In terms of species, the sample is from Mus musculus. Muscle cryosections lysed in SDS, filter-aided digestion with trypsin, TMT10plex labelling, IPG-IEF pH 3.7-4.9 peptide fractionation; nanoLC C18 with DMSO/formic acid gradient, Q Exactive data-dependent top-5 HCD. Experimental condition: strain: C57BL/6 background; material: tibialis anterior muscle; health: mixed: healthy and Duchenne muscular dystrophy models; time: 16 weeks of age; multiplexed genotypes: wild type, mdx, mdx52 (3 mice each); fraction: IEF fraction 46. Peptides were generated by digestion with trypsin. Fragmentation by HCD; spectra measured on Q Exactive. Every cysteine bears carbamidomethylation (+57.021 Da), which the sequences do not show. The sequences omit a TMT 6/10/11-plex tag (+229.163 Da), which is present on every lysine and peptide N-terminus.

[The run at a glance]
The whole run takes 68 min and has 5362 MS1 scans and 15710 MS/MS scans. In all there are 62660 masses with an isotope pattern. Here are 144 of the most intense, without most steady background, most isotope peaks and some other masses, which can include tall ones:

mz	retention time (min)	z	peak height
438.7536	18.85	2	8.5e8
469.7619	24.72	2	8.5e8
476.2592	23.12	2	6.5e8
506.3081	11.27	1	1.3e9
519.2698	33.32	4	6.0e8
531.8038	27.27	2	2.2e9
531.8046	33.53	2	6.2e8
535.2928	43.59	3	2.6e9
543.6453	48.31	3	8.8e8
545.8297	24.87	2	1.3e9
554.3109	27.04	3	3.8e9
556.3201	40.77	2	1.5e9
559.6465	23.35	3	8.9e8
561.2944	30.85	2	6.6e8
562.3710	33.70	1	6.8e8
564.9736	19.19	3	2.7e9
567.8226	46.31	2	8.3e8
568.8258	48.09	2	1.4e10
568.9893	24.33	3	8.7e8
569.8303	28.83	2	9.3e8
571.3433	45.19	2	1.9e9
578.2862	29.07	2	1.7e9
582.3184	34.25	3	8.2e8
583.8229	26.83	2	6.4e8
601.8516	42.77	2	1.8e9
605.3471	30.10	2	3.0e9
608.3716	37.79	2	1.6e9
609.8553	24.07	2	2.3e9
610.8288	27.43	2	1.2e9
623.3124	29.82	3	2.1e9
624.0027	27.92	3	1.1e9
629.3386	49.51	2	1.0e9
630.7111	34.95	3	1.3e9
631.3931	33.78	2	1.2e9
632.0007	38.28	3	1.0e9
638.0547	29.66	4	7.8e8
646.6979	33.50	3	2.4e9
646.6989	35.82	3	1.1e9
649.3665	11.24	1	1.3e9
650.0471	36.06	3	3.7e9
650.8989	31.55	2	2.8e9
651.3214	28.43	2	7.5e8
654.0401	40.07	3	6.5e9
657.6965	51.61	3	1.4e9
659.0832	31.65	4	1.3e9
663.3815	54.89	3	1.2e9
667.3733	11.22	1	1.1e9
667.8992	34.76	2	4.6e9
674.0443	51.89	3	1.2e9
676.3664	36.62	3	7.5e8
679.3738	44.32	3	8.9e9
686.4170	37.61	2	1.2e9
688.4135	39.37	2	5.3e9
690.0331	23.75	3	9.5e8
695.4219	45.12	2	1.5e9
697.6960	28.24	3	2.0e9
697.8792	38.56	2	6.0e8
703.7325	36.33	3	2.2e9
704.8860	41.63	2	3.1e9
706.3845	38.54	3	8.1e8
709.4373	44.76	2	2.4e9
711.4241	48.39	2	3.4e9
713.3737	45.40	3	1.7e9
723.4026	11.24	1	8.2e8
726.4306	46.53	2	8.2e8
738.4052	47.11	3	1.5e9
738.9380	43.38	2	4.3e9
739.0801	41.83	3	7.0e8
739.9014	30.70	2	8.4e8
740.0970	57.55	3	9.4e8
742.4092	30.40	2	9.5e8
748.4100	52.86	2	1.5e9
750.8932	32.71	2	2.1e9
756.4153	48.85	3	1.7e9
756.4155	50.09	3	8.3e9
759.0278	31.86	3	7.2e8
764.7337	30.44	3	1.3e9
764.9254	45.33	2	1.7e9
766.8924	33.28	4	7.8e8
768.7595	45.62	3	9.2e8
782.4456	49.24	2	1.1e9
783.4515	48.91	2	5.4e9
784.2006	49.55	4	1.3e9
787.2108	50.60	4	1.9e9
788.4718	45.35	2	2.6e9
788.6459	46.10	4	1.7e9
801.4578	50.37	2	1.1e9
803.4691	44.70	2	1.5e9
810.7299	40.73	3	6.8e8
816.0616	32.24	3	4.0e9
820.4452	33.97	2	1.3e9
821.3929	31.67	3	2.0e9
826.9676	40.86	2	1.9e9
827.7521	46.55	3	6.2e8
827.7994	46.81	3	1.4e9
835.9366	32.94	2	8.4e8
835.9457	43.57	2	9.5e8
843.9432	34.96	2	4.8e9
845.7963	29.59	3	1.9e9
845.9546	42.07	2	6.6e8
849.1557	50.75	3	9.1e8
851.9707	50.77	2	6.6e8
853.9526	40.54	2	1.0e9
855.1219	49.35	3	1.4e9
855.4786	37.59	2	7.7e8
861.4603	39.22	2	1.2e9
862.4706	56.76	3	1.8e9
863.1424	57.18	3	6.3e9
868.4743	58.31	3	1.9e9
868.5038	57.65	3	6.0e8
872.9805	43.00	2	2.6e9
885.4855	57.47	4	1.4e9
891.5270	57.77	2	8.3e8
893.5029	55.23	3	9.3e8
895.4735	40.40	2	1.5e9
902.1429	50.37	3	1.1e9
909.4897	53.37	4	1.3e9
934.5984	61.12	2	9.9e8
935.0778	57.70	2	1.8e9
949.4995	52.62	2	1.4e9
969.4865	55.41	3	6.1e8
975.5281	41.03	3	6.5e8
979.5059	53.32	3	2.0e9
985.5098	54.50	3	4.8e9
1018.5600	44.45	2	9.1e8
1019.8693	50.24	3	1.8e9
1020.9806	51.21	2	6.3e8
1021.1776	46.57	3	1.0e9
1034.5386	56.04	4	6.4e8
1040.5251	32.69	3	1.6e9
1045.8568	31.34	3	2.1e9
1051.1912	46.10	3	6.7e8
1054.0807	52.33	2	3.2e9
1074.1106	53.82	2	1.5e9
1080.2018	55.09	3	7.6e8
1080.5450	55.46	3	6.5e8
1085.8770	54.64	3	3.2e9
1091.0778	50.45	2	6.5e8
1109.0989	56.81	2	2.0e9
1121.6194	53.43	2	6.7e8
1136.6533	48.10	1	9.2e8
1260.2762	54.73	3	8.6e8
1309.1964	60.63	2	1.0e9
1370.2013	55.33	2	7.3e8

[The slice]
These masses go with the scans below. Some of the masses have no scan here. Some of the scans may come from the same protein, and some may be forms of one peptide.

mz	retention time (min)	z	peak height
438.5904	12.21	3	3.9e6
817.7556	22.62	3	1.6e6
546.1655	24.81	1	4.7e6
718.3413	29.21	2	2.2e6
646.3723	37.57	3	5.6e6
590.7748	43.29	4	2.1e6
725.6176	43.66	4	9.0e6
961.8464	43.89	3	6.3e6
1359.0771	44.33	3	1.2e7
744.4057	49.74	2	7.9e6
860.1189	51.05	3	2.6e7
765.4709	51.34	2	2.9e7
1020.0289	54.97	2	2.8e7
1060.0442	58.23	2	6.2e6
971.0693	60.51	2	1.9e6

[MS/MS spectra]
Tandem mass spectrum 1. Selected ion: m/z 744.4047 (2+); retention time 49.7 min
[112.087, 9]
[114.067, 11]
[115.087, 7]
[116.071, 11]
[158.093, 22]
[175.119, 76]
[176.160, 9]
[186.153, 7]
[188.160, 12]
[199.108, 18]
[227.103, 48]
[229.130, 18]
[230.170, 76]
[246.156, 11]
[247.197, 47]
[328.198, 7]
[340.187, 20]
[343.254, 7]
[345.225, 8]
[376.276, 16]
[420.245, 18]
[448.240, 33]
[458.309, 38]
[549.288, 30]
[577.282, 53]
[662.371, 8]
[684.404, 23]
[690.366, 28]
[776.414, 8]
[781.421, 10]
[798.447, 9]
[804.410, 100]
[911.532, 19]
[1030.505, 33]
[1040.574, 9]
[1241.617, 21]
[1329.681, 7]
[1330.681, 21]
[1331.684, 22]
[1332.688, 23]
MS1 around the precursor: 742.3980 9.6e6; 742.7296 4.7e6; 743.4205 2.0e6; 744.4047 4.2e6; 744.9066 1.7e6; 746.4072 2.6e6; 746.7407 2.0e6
Putative IDs:
#1 W[Dioxidation]ELNPEIVAR: 0.90
Ions assigned:
[112.087, 9] (imm(R-NH3))
[114.067, 11] (unknown)
[115.087, 7] (unknown)
[116.071, 11] (unknown)
[158.093, 22] (y1-NH3+)
[175.119, 76] (y1+)
[176.160, 9] (unknown)
[186.153, 7] (unknown)
[188.160, 12] (unknown)
[199.108, 18] (int PE-CO)
[227.103, 48] (int PE)
[229.130, 18] (y2-NH3+)
[230.170, 76] (whole tag)
[246.156, 11] (y2+)
[247.197, 47] (unknown)
[328.198, 7] (y3-NH3+)
[340.187, 20] (int PEI)
[343.254, 7] (unknown)
[345.225, 8] (y3+)
[376.276, 16] (unknown)
[420.245, 18] (a1+)
[448.240, 33] (b1+)
[458.309, 38] (y4+)
[549.288, 30] (a2+)
[577.282, 53] (b2+)
[662.371, 8] (a3+)
[684.404, 23] (y6+)
[690.366, 28] (b3+)
[776.414, 8] (a4+)
[781.421, 10] (y7-NH3+)
[798.447, 9] (y7+)
[804.410, 100] (b4+)
[911.532, 19] (y8+)
[1030.505, 33] (b6+)
[1040.574, 9] (y9+)
[1241.617, 21] (unknown)
[1329.681, 7] (unknown)
[1330.681, 21] (unknown)
[1331.684, 22] (unknown)
[1332.688, 23] (unknown)

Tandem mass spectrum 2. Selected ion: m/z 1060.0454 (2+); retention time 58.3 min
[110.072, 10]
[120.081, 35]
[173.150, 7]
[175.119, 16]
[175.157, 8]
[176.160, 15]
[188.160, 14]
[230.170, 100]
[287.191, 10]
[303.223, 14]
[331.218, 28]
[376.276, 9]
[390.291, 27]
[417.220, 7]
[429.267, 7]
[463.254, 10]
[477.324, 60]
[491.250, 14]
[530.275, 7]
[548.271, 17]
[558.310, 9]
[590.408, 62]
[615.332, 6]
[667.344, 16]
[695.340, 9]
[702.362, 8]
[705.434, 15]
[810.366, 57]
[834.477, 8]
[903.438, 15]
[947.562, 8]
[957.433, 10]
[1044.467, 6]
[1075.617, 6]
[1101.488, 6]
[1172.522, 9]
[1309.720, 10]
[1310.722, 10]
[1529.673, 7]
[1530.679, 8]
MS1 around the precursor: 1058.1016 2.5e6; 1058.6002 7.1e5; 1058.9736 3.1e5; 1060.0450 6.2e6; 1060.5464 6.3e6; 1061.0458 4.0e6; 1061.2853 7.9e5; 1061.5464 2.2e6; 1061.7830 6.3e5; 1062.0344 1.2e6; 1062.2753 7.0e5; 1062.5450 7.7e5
Putative IDs: not identified

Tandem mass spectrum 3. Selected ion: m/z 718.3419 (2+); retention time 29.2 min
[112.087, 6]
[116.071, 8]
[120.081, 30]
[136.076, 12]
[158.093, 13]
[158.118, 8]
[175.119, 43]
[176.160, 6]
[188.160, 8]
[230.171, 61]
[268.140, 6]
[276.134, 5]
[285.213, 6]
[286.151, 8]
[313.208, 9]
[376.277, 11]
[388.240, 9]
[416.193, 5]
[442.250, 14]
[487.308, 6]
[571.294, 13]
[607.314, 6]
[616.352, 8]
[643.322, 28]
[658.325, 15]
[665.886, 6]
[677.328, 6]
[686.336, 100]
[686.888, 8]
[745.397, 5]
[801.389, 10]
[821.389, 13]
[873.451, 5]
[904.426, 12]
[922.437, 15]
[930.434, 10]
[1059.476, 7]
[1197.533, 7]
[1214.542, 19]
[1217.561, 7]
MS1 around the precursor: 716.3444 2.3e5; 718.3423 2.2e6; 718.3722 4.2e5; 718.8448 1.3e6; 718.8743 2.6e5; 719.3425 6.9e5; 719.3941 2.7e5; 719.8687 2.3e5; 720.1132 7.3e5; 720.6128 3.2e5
Putative IDs:
#1 M[Oxidation]EESYTFQR: 0.99
Ions assigned:
[112.087, 6] (imm(R-NH3))
[116.071, 8] (unknown)
[120.081, 30] (imm(F))
[136.076, 12] (imm(Y))
[158.093, 13] (y1-NH3+)
[158.118, 8] (unknown)
[175.119, 43] (y1+)
[176.160, 6] (unknown)
[188.160, 8] (unknown)
[230.171, 61] (whole tag)
[268.140, 6] (unknown)
[276.134, 5] (unknown)
[285.213, 6] (unknown)
[286.151, 8] (y2-NH3+)
[313.208, 9] (unknown)
[376.277, 11] (unknown)
[388.240, 9] (unknown)
[416.193, 5] (unknown)
[442.250, 14] (b2-CH4SO+)
[487.308, 6] (unknown)
[571.294, 13] (b3-CH4SO+)
[607.314, 6] (unknown)
[616.352, 8] (unknown)
[643.322, 28] (unknown)
[658.325, 15] (b4-CH4SO+)
[665.886, 6] (unknown)
[677.328, 6] (unknown)
[686.336, 100] (unknown)
[686.888, 8] (unknown)
[745.397, 5] (unknown)
[801.389, 10] (y6+)
[821.389, 13] (b5-CH4SO+)
[873.451, 5] (unknown)
[904.426, 12] (unknown)
[922.437, 15] (b6-CH4SO+)
[930.434, 10] (y7+)
[1059.476, 7] (y8+)
[1197.533, 7] (unknown)
[1214.542, 19] (unknown)
[1217.561, 7] (unknown)

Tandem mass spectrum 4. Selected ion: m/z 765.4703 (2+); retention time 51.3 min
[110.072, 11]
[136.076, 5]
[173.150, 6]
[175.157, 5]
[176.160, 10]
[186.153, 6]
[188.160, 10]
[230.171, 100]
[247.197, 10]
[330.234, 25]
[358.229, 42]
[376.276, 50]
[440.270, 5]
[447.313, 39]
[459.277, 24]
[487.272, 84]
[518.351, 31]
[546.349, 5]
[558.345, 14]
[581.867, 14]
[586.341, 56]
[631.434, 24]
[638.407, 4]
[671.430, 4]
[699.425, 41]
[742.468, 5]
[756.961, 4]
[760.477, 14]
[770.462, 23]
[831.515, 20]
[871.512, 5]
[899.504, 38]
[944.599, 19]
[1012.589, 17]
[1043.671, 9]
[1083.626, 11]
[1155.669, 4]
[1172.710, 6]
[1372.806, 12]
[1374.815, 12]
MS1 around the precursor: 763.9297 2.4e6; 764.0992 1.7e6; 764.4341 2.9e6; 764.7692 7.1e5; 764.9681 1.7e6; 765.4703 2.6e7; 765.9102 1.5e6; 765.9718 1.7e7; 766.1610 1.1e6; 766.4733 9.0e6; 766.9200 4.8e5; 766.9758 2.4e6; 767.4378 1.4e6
Putative IDs:
#1 QEVLAELAAK: 0.99
Ions assigned:
[110.072, 11] (unknown)
[136.076, 5] (unknown)
[173.150, 6] (unknown)
[175.157, 5] (unknown)
[176.160, 10] (unknown)
[186.153, 6] (unknown)
[188.160, 10] (unknown)
[230.171, 100] (whole tag)
[247.197, 10] (unknown)
[330.234, 25] (a1+)
[358.229, 42] (b1+)
[376.276, 50] (y1+)
[440.270, 5] (unknown)
[447.313, 39] (y2+)
[459.277, 24] (a2+)
[487.272, 84] (b2+)
[518.351, 31] (y3+)
[546.349, 5] (unknown)
[558.345, 14] (a3+)
[581.867, 14] (unknown)
[586.341, 56] (b3+)
[631.434, 24] (y4+)
[638.407, 4] (unknown)
[671.430, 4] (a4+)
[699.425, 41] (b4+)
[742.468, 5] (y5-H2O+)
[756.961, 4] (precursor-NH3++)
[760.477, 14] (y5+)
[770.462, 23] (b5+)
[831.515, 20] (y6+)
[871.512, 5] (a6+)
[899.504, 38] (b6+)
[944.599, 19] (y7+)
[1012.589, 17] (b7+)
[1043.671, 9] (y8+)
[1083.626, 11] (b8+)
[1155.669, 4] (unknown)
[1172.710, 6] (y9+)
[1372.806, 12] (unknown)
[1374.815, 12] (unknown)

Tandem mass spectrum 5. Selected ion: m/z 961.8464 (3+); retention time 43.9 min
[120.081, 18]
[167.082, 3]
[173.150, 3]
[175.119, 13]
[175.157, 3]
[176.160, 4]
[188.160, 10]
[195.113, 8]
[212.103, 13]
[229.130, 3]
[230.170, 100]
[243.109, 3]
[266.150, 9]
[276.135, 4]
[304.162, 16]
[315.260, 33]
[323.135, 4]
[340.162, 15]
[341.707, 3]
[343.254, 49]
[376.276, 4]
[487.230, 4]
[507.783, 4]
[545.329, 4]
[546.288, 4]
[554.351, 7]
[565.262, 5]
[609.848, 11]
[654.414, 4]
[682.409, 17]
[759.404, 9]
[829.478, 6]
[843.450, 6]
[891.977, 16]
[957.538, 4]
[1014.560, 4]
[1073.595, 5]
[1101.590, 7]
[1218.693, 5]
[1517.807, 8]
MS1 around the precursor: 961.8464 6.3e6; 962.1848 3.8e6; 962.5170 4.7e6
Putative IDs:
#1 IPNQFQGSPPAPSDESVKIEER: 0.99
Ions assigned:
[120.081, 18] (imm(F))
[167.082, 3] (unknown)
[173.150, 3] (unknown)
[175.119, 13] (y1+)
[175.157, 3] (unknown)
[176.160, 4] (unknown)
[188.160, 10] (unknown)
[195.113, 8] (int PP)
[212.103, 13] (int PN)
[229.130, 3] (unknown)
[230.170, 100] (whole tag)
[243.109, 3] (int NQ)
[266.150, 9] (int PPA)
[276.135, 4] (int QF)
[304.162, 16] (y2+)
[315.260, 33] (a1+)
[323.135, 4] (unknown)
[340.162, 15] (int PNQ)
[341.707, 3] (unknown)
[343.254, 49] (b1+)
[376.276, 4] (unknown)
[487.230, 4] (int PNQF)
[507.783, 4] (unknown)
[545.329, 4] (y7++)
[546.288, 4] (y4+)
[554.351, 7] (b3+)
[565.262, 5] (int PPAPSD)
[609.848, 11] (y8++)
[654.414, 4] (a4+)
[682.409, 17] (b4+)
[759.404, 9] (y11++)
[829.478, 6] (b5+)
[843.450, 6] (y13++)
[891.977, 16] (y14++)
[957.538, 4] (b6+)
[1014.560, 4] (b7+)
[1073.595, 5] (a8+)
[1101.590, 7] (b8+)
[1218.693, 5] (y8+)
[1517.807, 8] (y11+)

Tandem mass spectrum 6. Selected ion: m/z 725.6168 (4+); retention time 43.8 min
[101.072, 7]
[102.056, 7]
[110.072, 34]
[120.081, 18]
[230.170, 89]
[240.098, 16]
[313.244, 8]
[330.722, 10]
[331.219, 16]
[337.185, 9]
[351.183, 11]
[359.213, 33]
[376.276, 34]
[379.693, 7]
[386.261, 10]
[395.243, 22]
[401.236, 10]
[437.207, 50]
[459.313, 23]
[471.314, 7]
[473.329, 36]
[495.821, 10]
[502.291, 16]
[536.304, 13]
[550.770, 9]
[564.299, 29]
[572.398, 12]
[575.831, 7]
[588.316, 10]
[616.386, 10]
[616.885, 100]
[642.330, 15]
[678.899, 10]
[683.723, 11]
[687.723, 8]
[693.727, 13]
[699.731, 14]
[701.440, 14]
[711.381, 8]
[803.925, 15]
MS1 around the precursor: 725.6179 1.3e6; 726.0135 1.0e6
Putative IDs:
#1 NGYHGDLNETFFVGDVDEGARK at M+1: 0.98
Ions assigned:
[101.072, 7] (unknown)
[102.056, 7] (imm(E))
[110.072, 34] (imm(H))
[120.081, 18] (imm(F))
[230.170, 89] (whole tag)
[240.098, 16] (unknown)
[313.244, 8] (unknown)
[330.722, 10] (y4++)
[331.219, 16] (unknown)
[337.185, 9] (unknown)
[351.183, 11] (b4++)
[359.213, 33] (unknown)
[376.276, 34] (y1+)
[379.693, 7] (b5++)
[386.261, 10] (unknown)
[395.243, 22] (y5++)
[401.236, 10] (b2+)
[437.207, 50] (b6++)
[459.313, 23] (unknown)
[471.314, 7] (unknown)
[473.329, 36] (unknown)
[495.821, 10] (unknown)
[502.291, 16] (y7++)
[536.304, 13] (a3+)
[550.770, 9] (b8++)
[564.299, 29] (b3+)
[572.398, 12] (unknown)
[575.831, 7] (unknown)
[588.316, 10] (y9++)
[616.386, 10] (unknown)
[616.885, 100] (unknown)
[642.330, 15] (unknown)
[678.899, 10] (unknown)
[683.723, 11] (unknown)
[687.723, 8] (unknown)
[693.727, 13] (unknown)
[699.731, 14] (unknown)
[701.440, 14] (unknown)
[711.381, 8] (y11++)
[803.925, 15] (unknown)

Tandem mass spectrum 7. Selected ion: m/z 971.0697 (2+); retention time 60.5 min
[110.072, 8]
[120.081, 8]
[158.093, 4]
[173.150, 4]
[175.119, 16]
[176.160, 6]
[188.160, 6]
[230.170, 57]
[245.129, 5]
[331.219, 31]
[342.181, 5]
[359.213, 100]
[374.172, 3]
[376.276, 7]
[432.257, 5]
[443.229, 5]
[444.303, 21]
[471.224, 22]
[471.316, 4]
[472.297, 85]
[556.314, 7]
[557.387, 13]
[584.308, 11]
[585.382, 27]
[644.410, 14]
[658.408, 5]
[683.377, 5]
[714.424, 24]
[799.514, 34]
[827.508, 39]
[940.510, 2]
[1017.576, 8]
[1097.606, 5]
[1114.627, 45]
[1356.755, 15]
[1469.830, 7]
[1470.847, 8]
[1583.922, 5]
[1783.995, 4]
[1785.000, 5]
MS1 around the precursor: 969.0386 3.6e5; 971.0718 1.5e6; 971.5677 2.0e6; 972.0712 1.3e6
Putative IDs: no peptide assigned

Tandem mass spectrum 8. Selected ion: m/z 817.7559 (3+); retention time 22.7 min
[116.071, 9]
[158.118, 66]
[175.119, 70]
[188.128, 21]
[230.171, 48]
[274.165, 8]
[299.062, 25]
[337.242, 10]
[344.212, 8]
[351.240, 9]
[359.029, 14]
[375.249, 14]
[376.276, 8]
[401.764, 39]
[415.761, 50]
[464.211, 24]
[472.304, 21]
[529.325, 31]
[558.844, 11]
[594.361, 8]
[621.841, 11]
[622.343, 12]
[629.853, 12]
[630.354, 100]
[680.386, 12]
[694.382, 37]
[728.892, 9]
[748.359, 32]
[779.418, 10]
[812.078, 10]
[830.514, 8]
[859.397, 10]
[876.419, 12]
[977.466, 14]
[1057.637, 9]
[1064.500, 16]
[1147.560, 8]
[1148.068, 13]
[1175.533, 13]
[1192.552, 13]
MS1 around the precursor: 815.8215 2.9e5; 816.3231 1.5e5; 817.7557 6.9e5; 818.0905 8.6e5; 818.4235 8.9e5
Putative IDs:
#1 NKEINSDQSTQGNISSDR: 0.99
Ions assigned:
[116.071, 9] (unknown)
[158.118, 66] (unknown)
[175.119, 70] (y1+)
[188.128, 21] (unknown)
[230.171, 48] (whole tag)
[274.165, 8] (unknown)
[299.062, 25] (unknown)
[337.242, 10] (unknown)
[344.212, 8] (b1+)
[351.240, 9] (b2++)
[359.029, 14] (unknown)
[375.249, 14] (unknown)
[376.276, 8] (unknown)
[401.764, 39] (unknown)
[415.761, 50] (b3++)
[464.211, 24] (y4+)
[472.304, 21] (b4++)
[529.325, 31] (b5++)
[558.844, 11] (unknown)
[594.361, 8] (unknown)
[621.841, 11] (b7-NH3++)
[622.343, 12] (b7-NH3++ isotope)
[629.853, 12] (unknown)
[630.354, 100] (b7++)
[680.386, 12] (unknown)
[694.382, 37] (b8++)
[728.892, 9] (b9-H2O++)
[748.359, 32] (y7+)
[779.418, 10] (b10-H2O++)
[812.078, 10] (precursor-NH3+++)
[830.514, 8] (b3+)
[859.397, 10] (y8-NH3+)
[876.419, 12] (y8+)
[977.466, 14] (y9+)
[1057.637, 9] (b5+)
[1064.500, 16] (y10+)
[1147.560, 8] (unknown)
[1148.068, 13] (unknown)
[1175.533, 13] (y11-NH3+)
[1192.552, 13] (y11+)

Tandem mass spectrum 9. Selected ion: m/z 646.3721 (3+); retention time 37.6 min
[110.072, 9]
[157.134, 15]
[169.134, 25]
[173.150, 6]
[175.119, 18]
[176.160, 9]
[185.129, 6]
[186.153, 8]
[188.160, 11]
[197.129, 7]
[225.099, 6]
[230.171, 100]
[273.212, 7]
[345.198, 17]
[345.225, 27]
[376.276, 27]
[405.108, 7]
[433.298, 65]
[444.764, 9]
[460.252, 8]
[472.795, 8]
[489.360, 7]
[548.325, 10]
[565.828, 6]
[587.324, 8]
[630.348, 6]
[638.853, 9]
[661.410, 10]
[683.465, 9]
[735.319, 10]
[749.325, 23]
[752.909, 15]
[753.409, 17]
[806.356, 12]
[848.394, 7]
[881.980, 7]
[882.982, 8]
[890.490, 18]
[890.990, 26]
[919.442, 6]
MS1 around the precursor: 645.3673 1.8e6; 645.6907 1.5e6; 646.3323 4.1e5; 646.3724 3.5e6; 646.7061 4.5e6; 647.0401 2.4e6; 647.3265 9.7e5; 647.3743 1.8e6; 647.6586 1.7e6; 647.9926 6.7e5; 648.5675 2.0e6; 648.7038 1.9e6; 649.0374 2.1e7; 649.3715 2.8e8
Putative IDs:
#1 DCTEALKLDGK: 0.99
Ions assigned:
[110.072, 9] (unknown)
[157.134, 15] (unknown)
[169.134, 25] (unknown)
[173.150, 6] (unknown)
[175.119, 18] (unknown)
[176.160, 9] (unknown)
[185.129, 6] (unknown)
[186.153, 8] (unknown)
[188.160, 11] (unknown)
[197.129, 7] (unknown)
[225.099, 6] (unknown)
[230.171, 100] (whole tag)
[273.212, 7] (unknown)
[345.198, 17] (b1+)
[345.225, 27] (unknown)
[376.276, 27] (y1+)
[405.108, 7] (unknown)
[433.298, 65] (y2+)
[444.764, 9] (unknown)
[460.252, 8] (unknown)
[472.795, 8] (unknown)
[489.360, 7] (unknown)
[548.325, 10] (y3+)
[565.828, 6] (unknown)
[587.324, 8] (unknown)
[630.348, 6] (unknown)
[638.853, 9] (b7++)
[661.410, 10] (y4+)
[683.465, 9] (unknown)
[735.319, 10] (b4+)
[749.325, 23] (unknown)
[752.909, 15] (b9++)
[753.409, 17] (b9++ isotope)
[806.356, 12] (b5+)
[848.394, 7] (unknown)
[881.980, 7] (unknown)
[882.982, 8] (unknown)
[890.490, 18] (unknown)
[890.990, 26] (unknown)
[919.442, 6] (b6+)

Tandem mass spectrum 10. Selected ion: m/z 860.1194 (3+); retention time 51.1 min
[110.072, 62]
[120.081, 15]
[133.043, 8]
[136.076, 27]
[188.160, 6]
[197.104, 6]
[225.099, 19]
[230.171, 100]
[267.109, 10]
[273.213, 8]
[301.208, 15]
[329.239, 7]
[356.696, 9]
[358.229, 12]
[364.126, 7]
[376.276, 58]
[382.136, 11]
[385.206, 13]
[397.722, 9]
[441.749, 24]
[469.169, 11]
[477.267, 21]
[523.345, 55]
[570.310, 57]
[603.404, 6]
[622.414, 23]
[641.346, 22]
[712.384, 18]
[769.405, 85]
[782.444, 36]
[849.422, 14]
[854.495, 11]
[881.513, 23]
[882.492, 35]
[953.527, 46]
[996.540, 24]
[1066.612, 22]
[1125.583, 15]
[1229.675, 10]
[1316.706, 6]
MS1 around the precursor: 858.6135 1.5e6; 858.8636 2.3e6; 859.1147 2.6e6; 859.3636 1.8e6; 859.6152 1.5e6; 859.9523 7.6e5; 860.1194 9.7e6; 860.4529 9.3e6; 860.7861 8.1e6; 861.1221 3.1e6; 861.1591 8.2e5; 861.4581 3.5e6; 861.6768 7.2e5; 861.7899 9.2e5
Putative IDs:
#1 AGPDAAGIALYSHEDVCVFK: 0.99
Ions assigned:
[110.072, 62] (imm(H))
[120.081, 15] (imm(F))
[133.043, 8] (imm(C(cam)))
[136.076, 27] (imm(Y))
[188.160, 6] (unknown)
[197.104, 6] (int SH-CO)
[225.099, 19] (int SH)
[230.171, 100] (whole tag)
[267.109, 10] (int HE)
[273.213, 8] (a1+)
[301.208, 15] (b1+)
[329.239, 7] (unknown)
[356.696, 9] (unknown)
[358.229, 12] (b2+)
[364.126, 7] (int HED-H2O)
[376.276, 58] (y1+)
[382.136, 11] (int HED)
[385.206, 13] (unknown)
[397.722, 9] (unknown)
[441.749, 24] (unknown)
[469.169, 11] (int SHED)
[477.267, 21] (unknown)
[523.345, 55] (y2+)
[570.310, 57] (b4+)
[603.404, 6] (unknown)
[622.414, 23] (y3+)
[641.346, 22] (b5+)
[712.384, 18] (b6+)
[769.405, 85] (b7+)
[782.444, 36] (y4+)
[849.422, 14] (b15++)
[854.495, 11] (a8+)
[881.513, 23] (y5+)
[882.492, 35] (b8+)
[953.527, 46] (b9+)
[996.540, 24] (y6+)
[1066.612, 22] (b10+)
[1125.583, 15] (y7+)
[1229.675, 10] (b11+)
[1316.706, 6] (b12+)

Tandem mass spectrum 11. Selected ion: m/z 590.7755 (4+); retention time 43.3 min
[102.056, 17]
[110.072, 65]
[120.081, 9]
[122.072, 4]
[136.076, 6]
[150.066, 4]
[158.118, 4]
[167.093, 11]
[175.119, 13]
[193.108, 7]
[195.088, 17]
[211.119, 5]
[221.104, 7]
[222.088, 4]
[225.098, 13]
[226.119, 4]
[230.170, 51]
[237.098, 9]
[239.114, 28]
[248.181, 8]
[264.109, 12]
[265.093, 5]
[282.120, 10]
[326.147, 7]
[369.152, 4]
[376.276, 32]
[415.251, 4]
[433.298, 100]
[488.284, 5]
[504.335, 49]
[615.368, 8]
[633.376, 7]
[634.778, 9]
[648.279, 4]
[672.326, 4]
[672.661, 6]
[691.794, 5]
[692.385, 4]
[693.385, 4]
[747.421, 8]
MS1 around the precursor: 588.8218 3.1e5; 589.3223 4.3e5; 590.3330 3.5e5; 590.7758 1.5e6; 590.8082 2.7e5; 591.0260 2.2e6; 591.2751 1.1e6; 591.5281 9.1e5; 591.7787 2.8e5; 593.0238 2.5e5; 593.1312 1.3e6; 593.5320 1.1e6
Putative IDs: unknown

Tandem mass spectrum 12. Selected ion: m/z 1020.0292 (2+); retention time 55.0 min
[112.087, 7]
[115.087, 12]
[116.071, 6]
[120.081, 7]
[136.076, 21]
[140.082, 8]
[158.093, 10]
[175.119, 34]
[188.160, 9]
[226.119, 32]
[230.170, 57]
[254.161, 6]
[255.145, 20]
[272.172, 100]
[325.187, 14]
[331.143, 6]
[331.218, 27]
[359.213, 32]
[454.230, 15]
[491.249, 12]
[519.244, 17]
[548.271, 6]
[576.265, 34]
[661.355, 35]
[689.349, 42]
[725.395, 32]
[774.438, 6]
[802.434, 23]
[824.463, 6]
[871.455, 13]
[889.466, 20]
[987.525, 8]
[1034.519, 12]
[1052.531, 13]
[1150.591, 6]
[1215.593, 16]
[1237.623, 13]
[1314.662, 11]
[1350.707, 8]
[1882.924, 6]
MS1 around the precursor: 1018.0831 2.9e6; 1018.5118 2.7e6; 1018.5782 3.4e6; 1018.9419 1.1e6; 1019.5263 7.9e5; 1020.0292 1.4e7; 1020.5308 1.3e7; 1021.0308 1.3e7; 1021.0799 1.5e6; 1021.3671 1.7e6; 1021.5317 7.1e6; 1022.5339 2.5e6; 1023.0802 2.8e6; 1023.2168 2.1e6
Putative IDs:
#1 ECGLLSYYVPQVEPR: 0.99
Ions assigned:
[112.087, 7] (imm(R-NH3))
[115.087, 12] (unknown)
[116.071, 6] (unknown)
[120.081, 7] (unknown)
[136.076, 21] (imm(Y))
[140.082, 8] (unknown)
[158.093, 10] (y1-NH3+)
[175.119, 34] (y1+)
[188.160, 9] (unknown)
[226.119, 32] (int PQ)
[230.170, 57] (whole tag)
[254.161, 6] (y2-H2O+)
[255.145, 20] (y2-NH3+)
[272.172, 100] (y2+)
[325.187, 14] (int VPQ)
[331.143, 6] (int CGL)
[331.218, 27] (a1+)
[359.213, 32] (b1+)
[454.230, 15] (int PQVE)
[491.249, 12] (a2+)
[519.244, 17] (b2+)
[548.271, 6] (a3+)
[576.265, 34] (b3+)
[661.355, 35] (a4+)
[689.349, 42] (b4+)
[725.395, 32] (y6+)
[774.438, 6] (a5+)
[802.434, 23] (b5+)
[824.463, 6] (y7+)
[871.455, 13] (b6-H2O+)
[889.466, 20] (b6+)
[987.525, 8] (y8+)
[1034.519, 12] (b7-H2O+)
[1052.531, 13] (b7+)
[1150.591, 6] (y9+)
[1215.593, 16] (b8+)
[1237.623, 13] (y10+)
[1314.662, 11] (b9+)
[1350.707, 8] (y11+)
[1882.924, 6] (unknown)

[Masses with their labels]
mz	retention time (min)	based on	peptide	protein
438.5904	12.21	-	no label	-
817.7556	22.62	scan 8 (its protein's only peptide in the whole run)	NKEINSDQSTQGNISSDR	Pds5a (rests on one peptide)
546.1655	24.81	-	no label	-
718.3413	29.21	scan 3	M[Oxidation]EESYTFQR	Parp9
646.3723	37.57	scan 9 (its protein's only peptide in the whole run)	DCTEALKLDGK	Tomm34 (rests on one peptide)
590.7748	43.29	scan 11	no label	-
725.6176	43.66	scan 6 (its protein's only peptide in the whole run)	NGYHGDLNETFFVGDVDEGARK at M+1	Metap1 (rests on one peptide)
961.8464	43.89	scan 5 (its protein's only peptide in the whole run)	IPNQFQGSPPAPSDESVKIEER	Hebp1 (rests on one peptide)
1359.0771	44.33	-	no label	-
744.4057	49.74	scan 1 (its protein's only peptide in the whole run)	W[Dioxidation]ELNPEIVAR	Mrpl9 (rests on one peptide)
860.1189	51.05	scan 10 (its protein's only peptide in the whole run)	AGPDAAGIALYSHEDVCVFK	Carm1 (rests on one peptide)
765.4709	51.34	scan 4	QEVLAELAAK	Gpt
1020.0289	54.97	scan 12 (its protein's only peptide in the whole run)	ECGLLSYYVPQVEPR	Mrps18b (rests on one peptide)
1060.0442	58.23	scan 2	no label	-
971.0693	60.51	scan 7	no label	-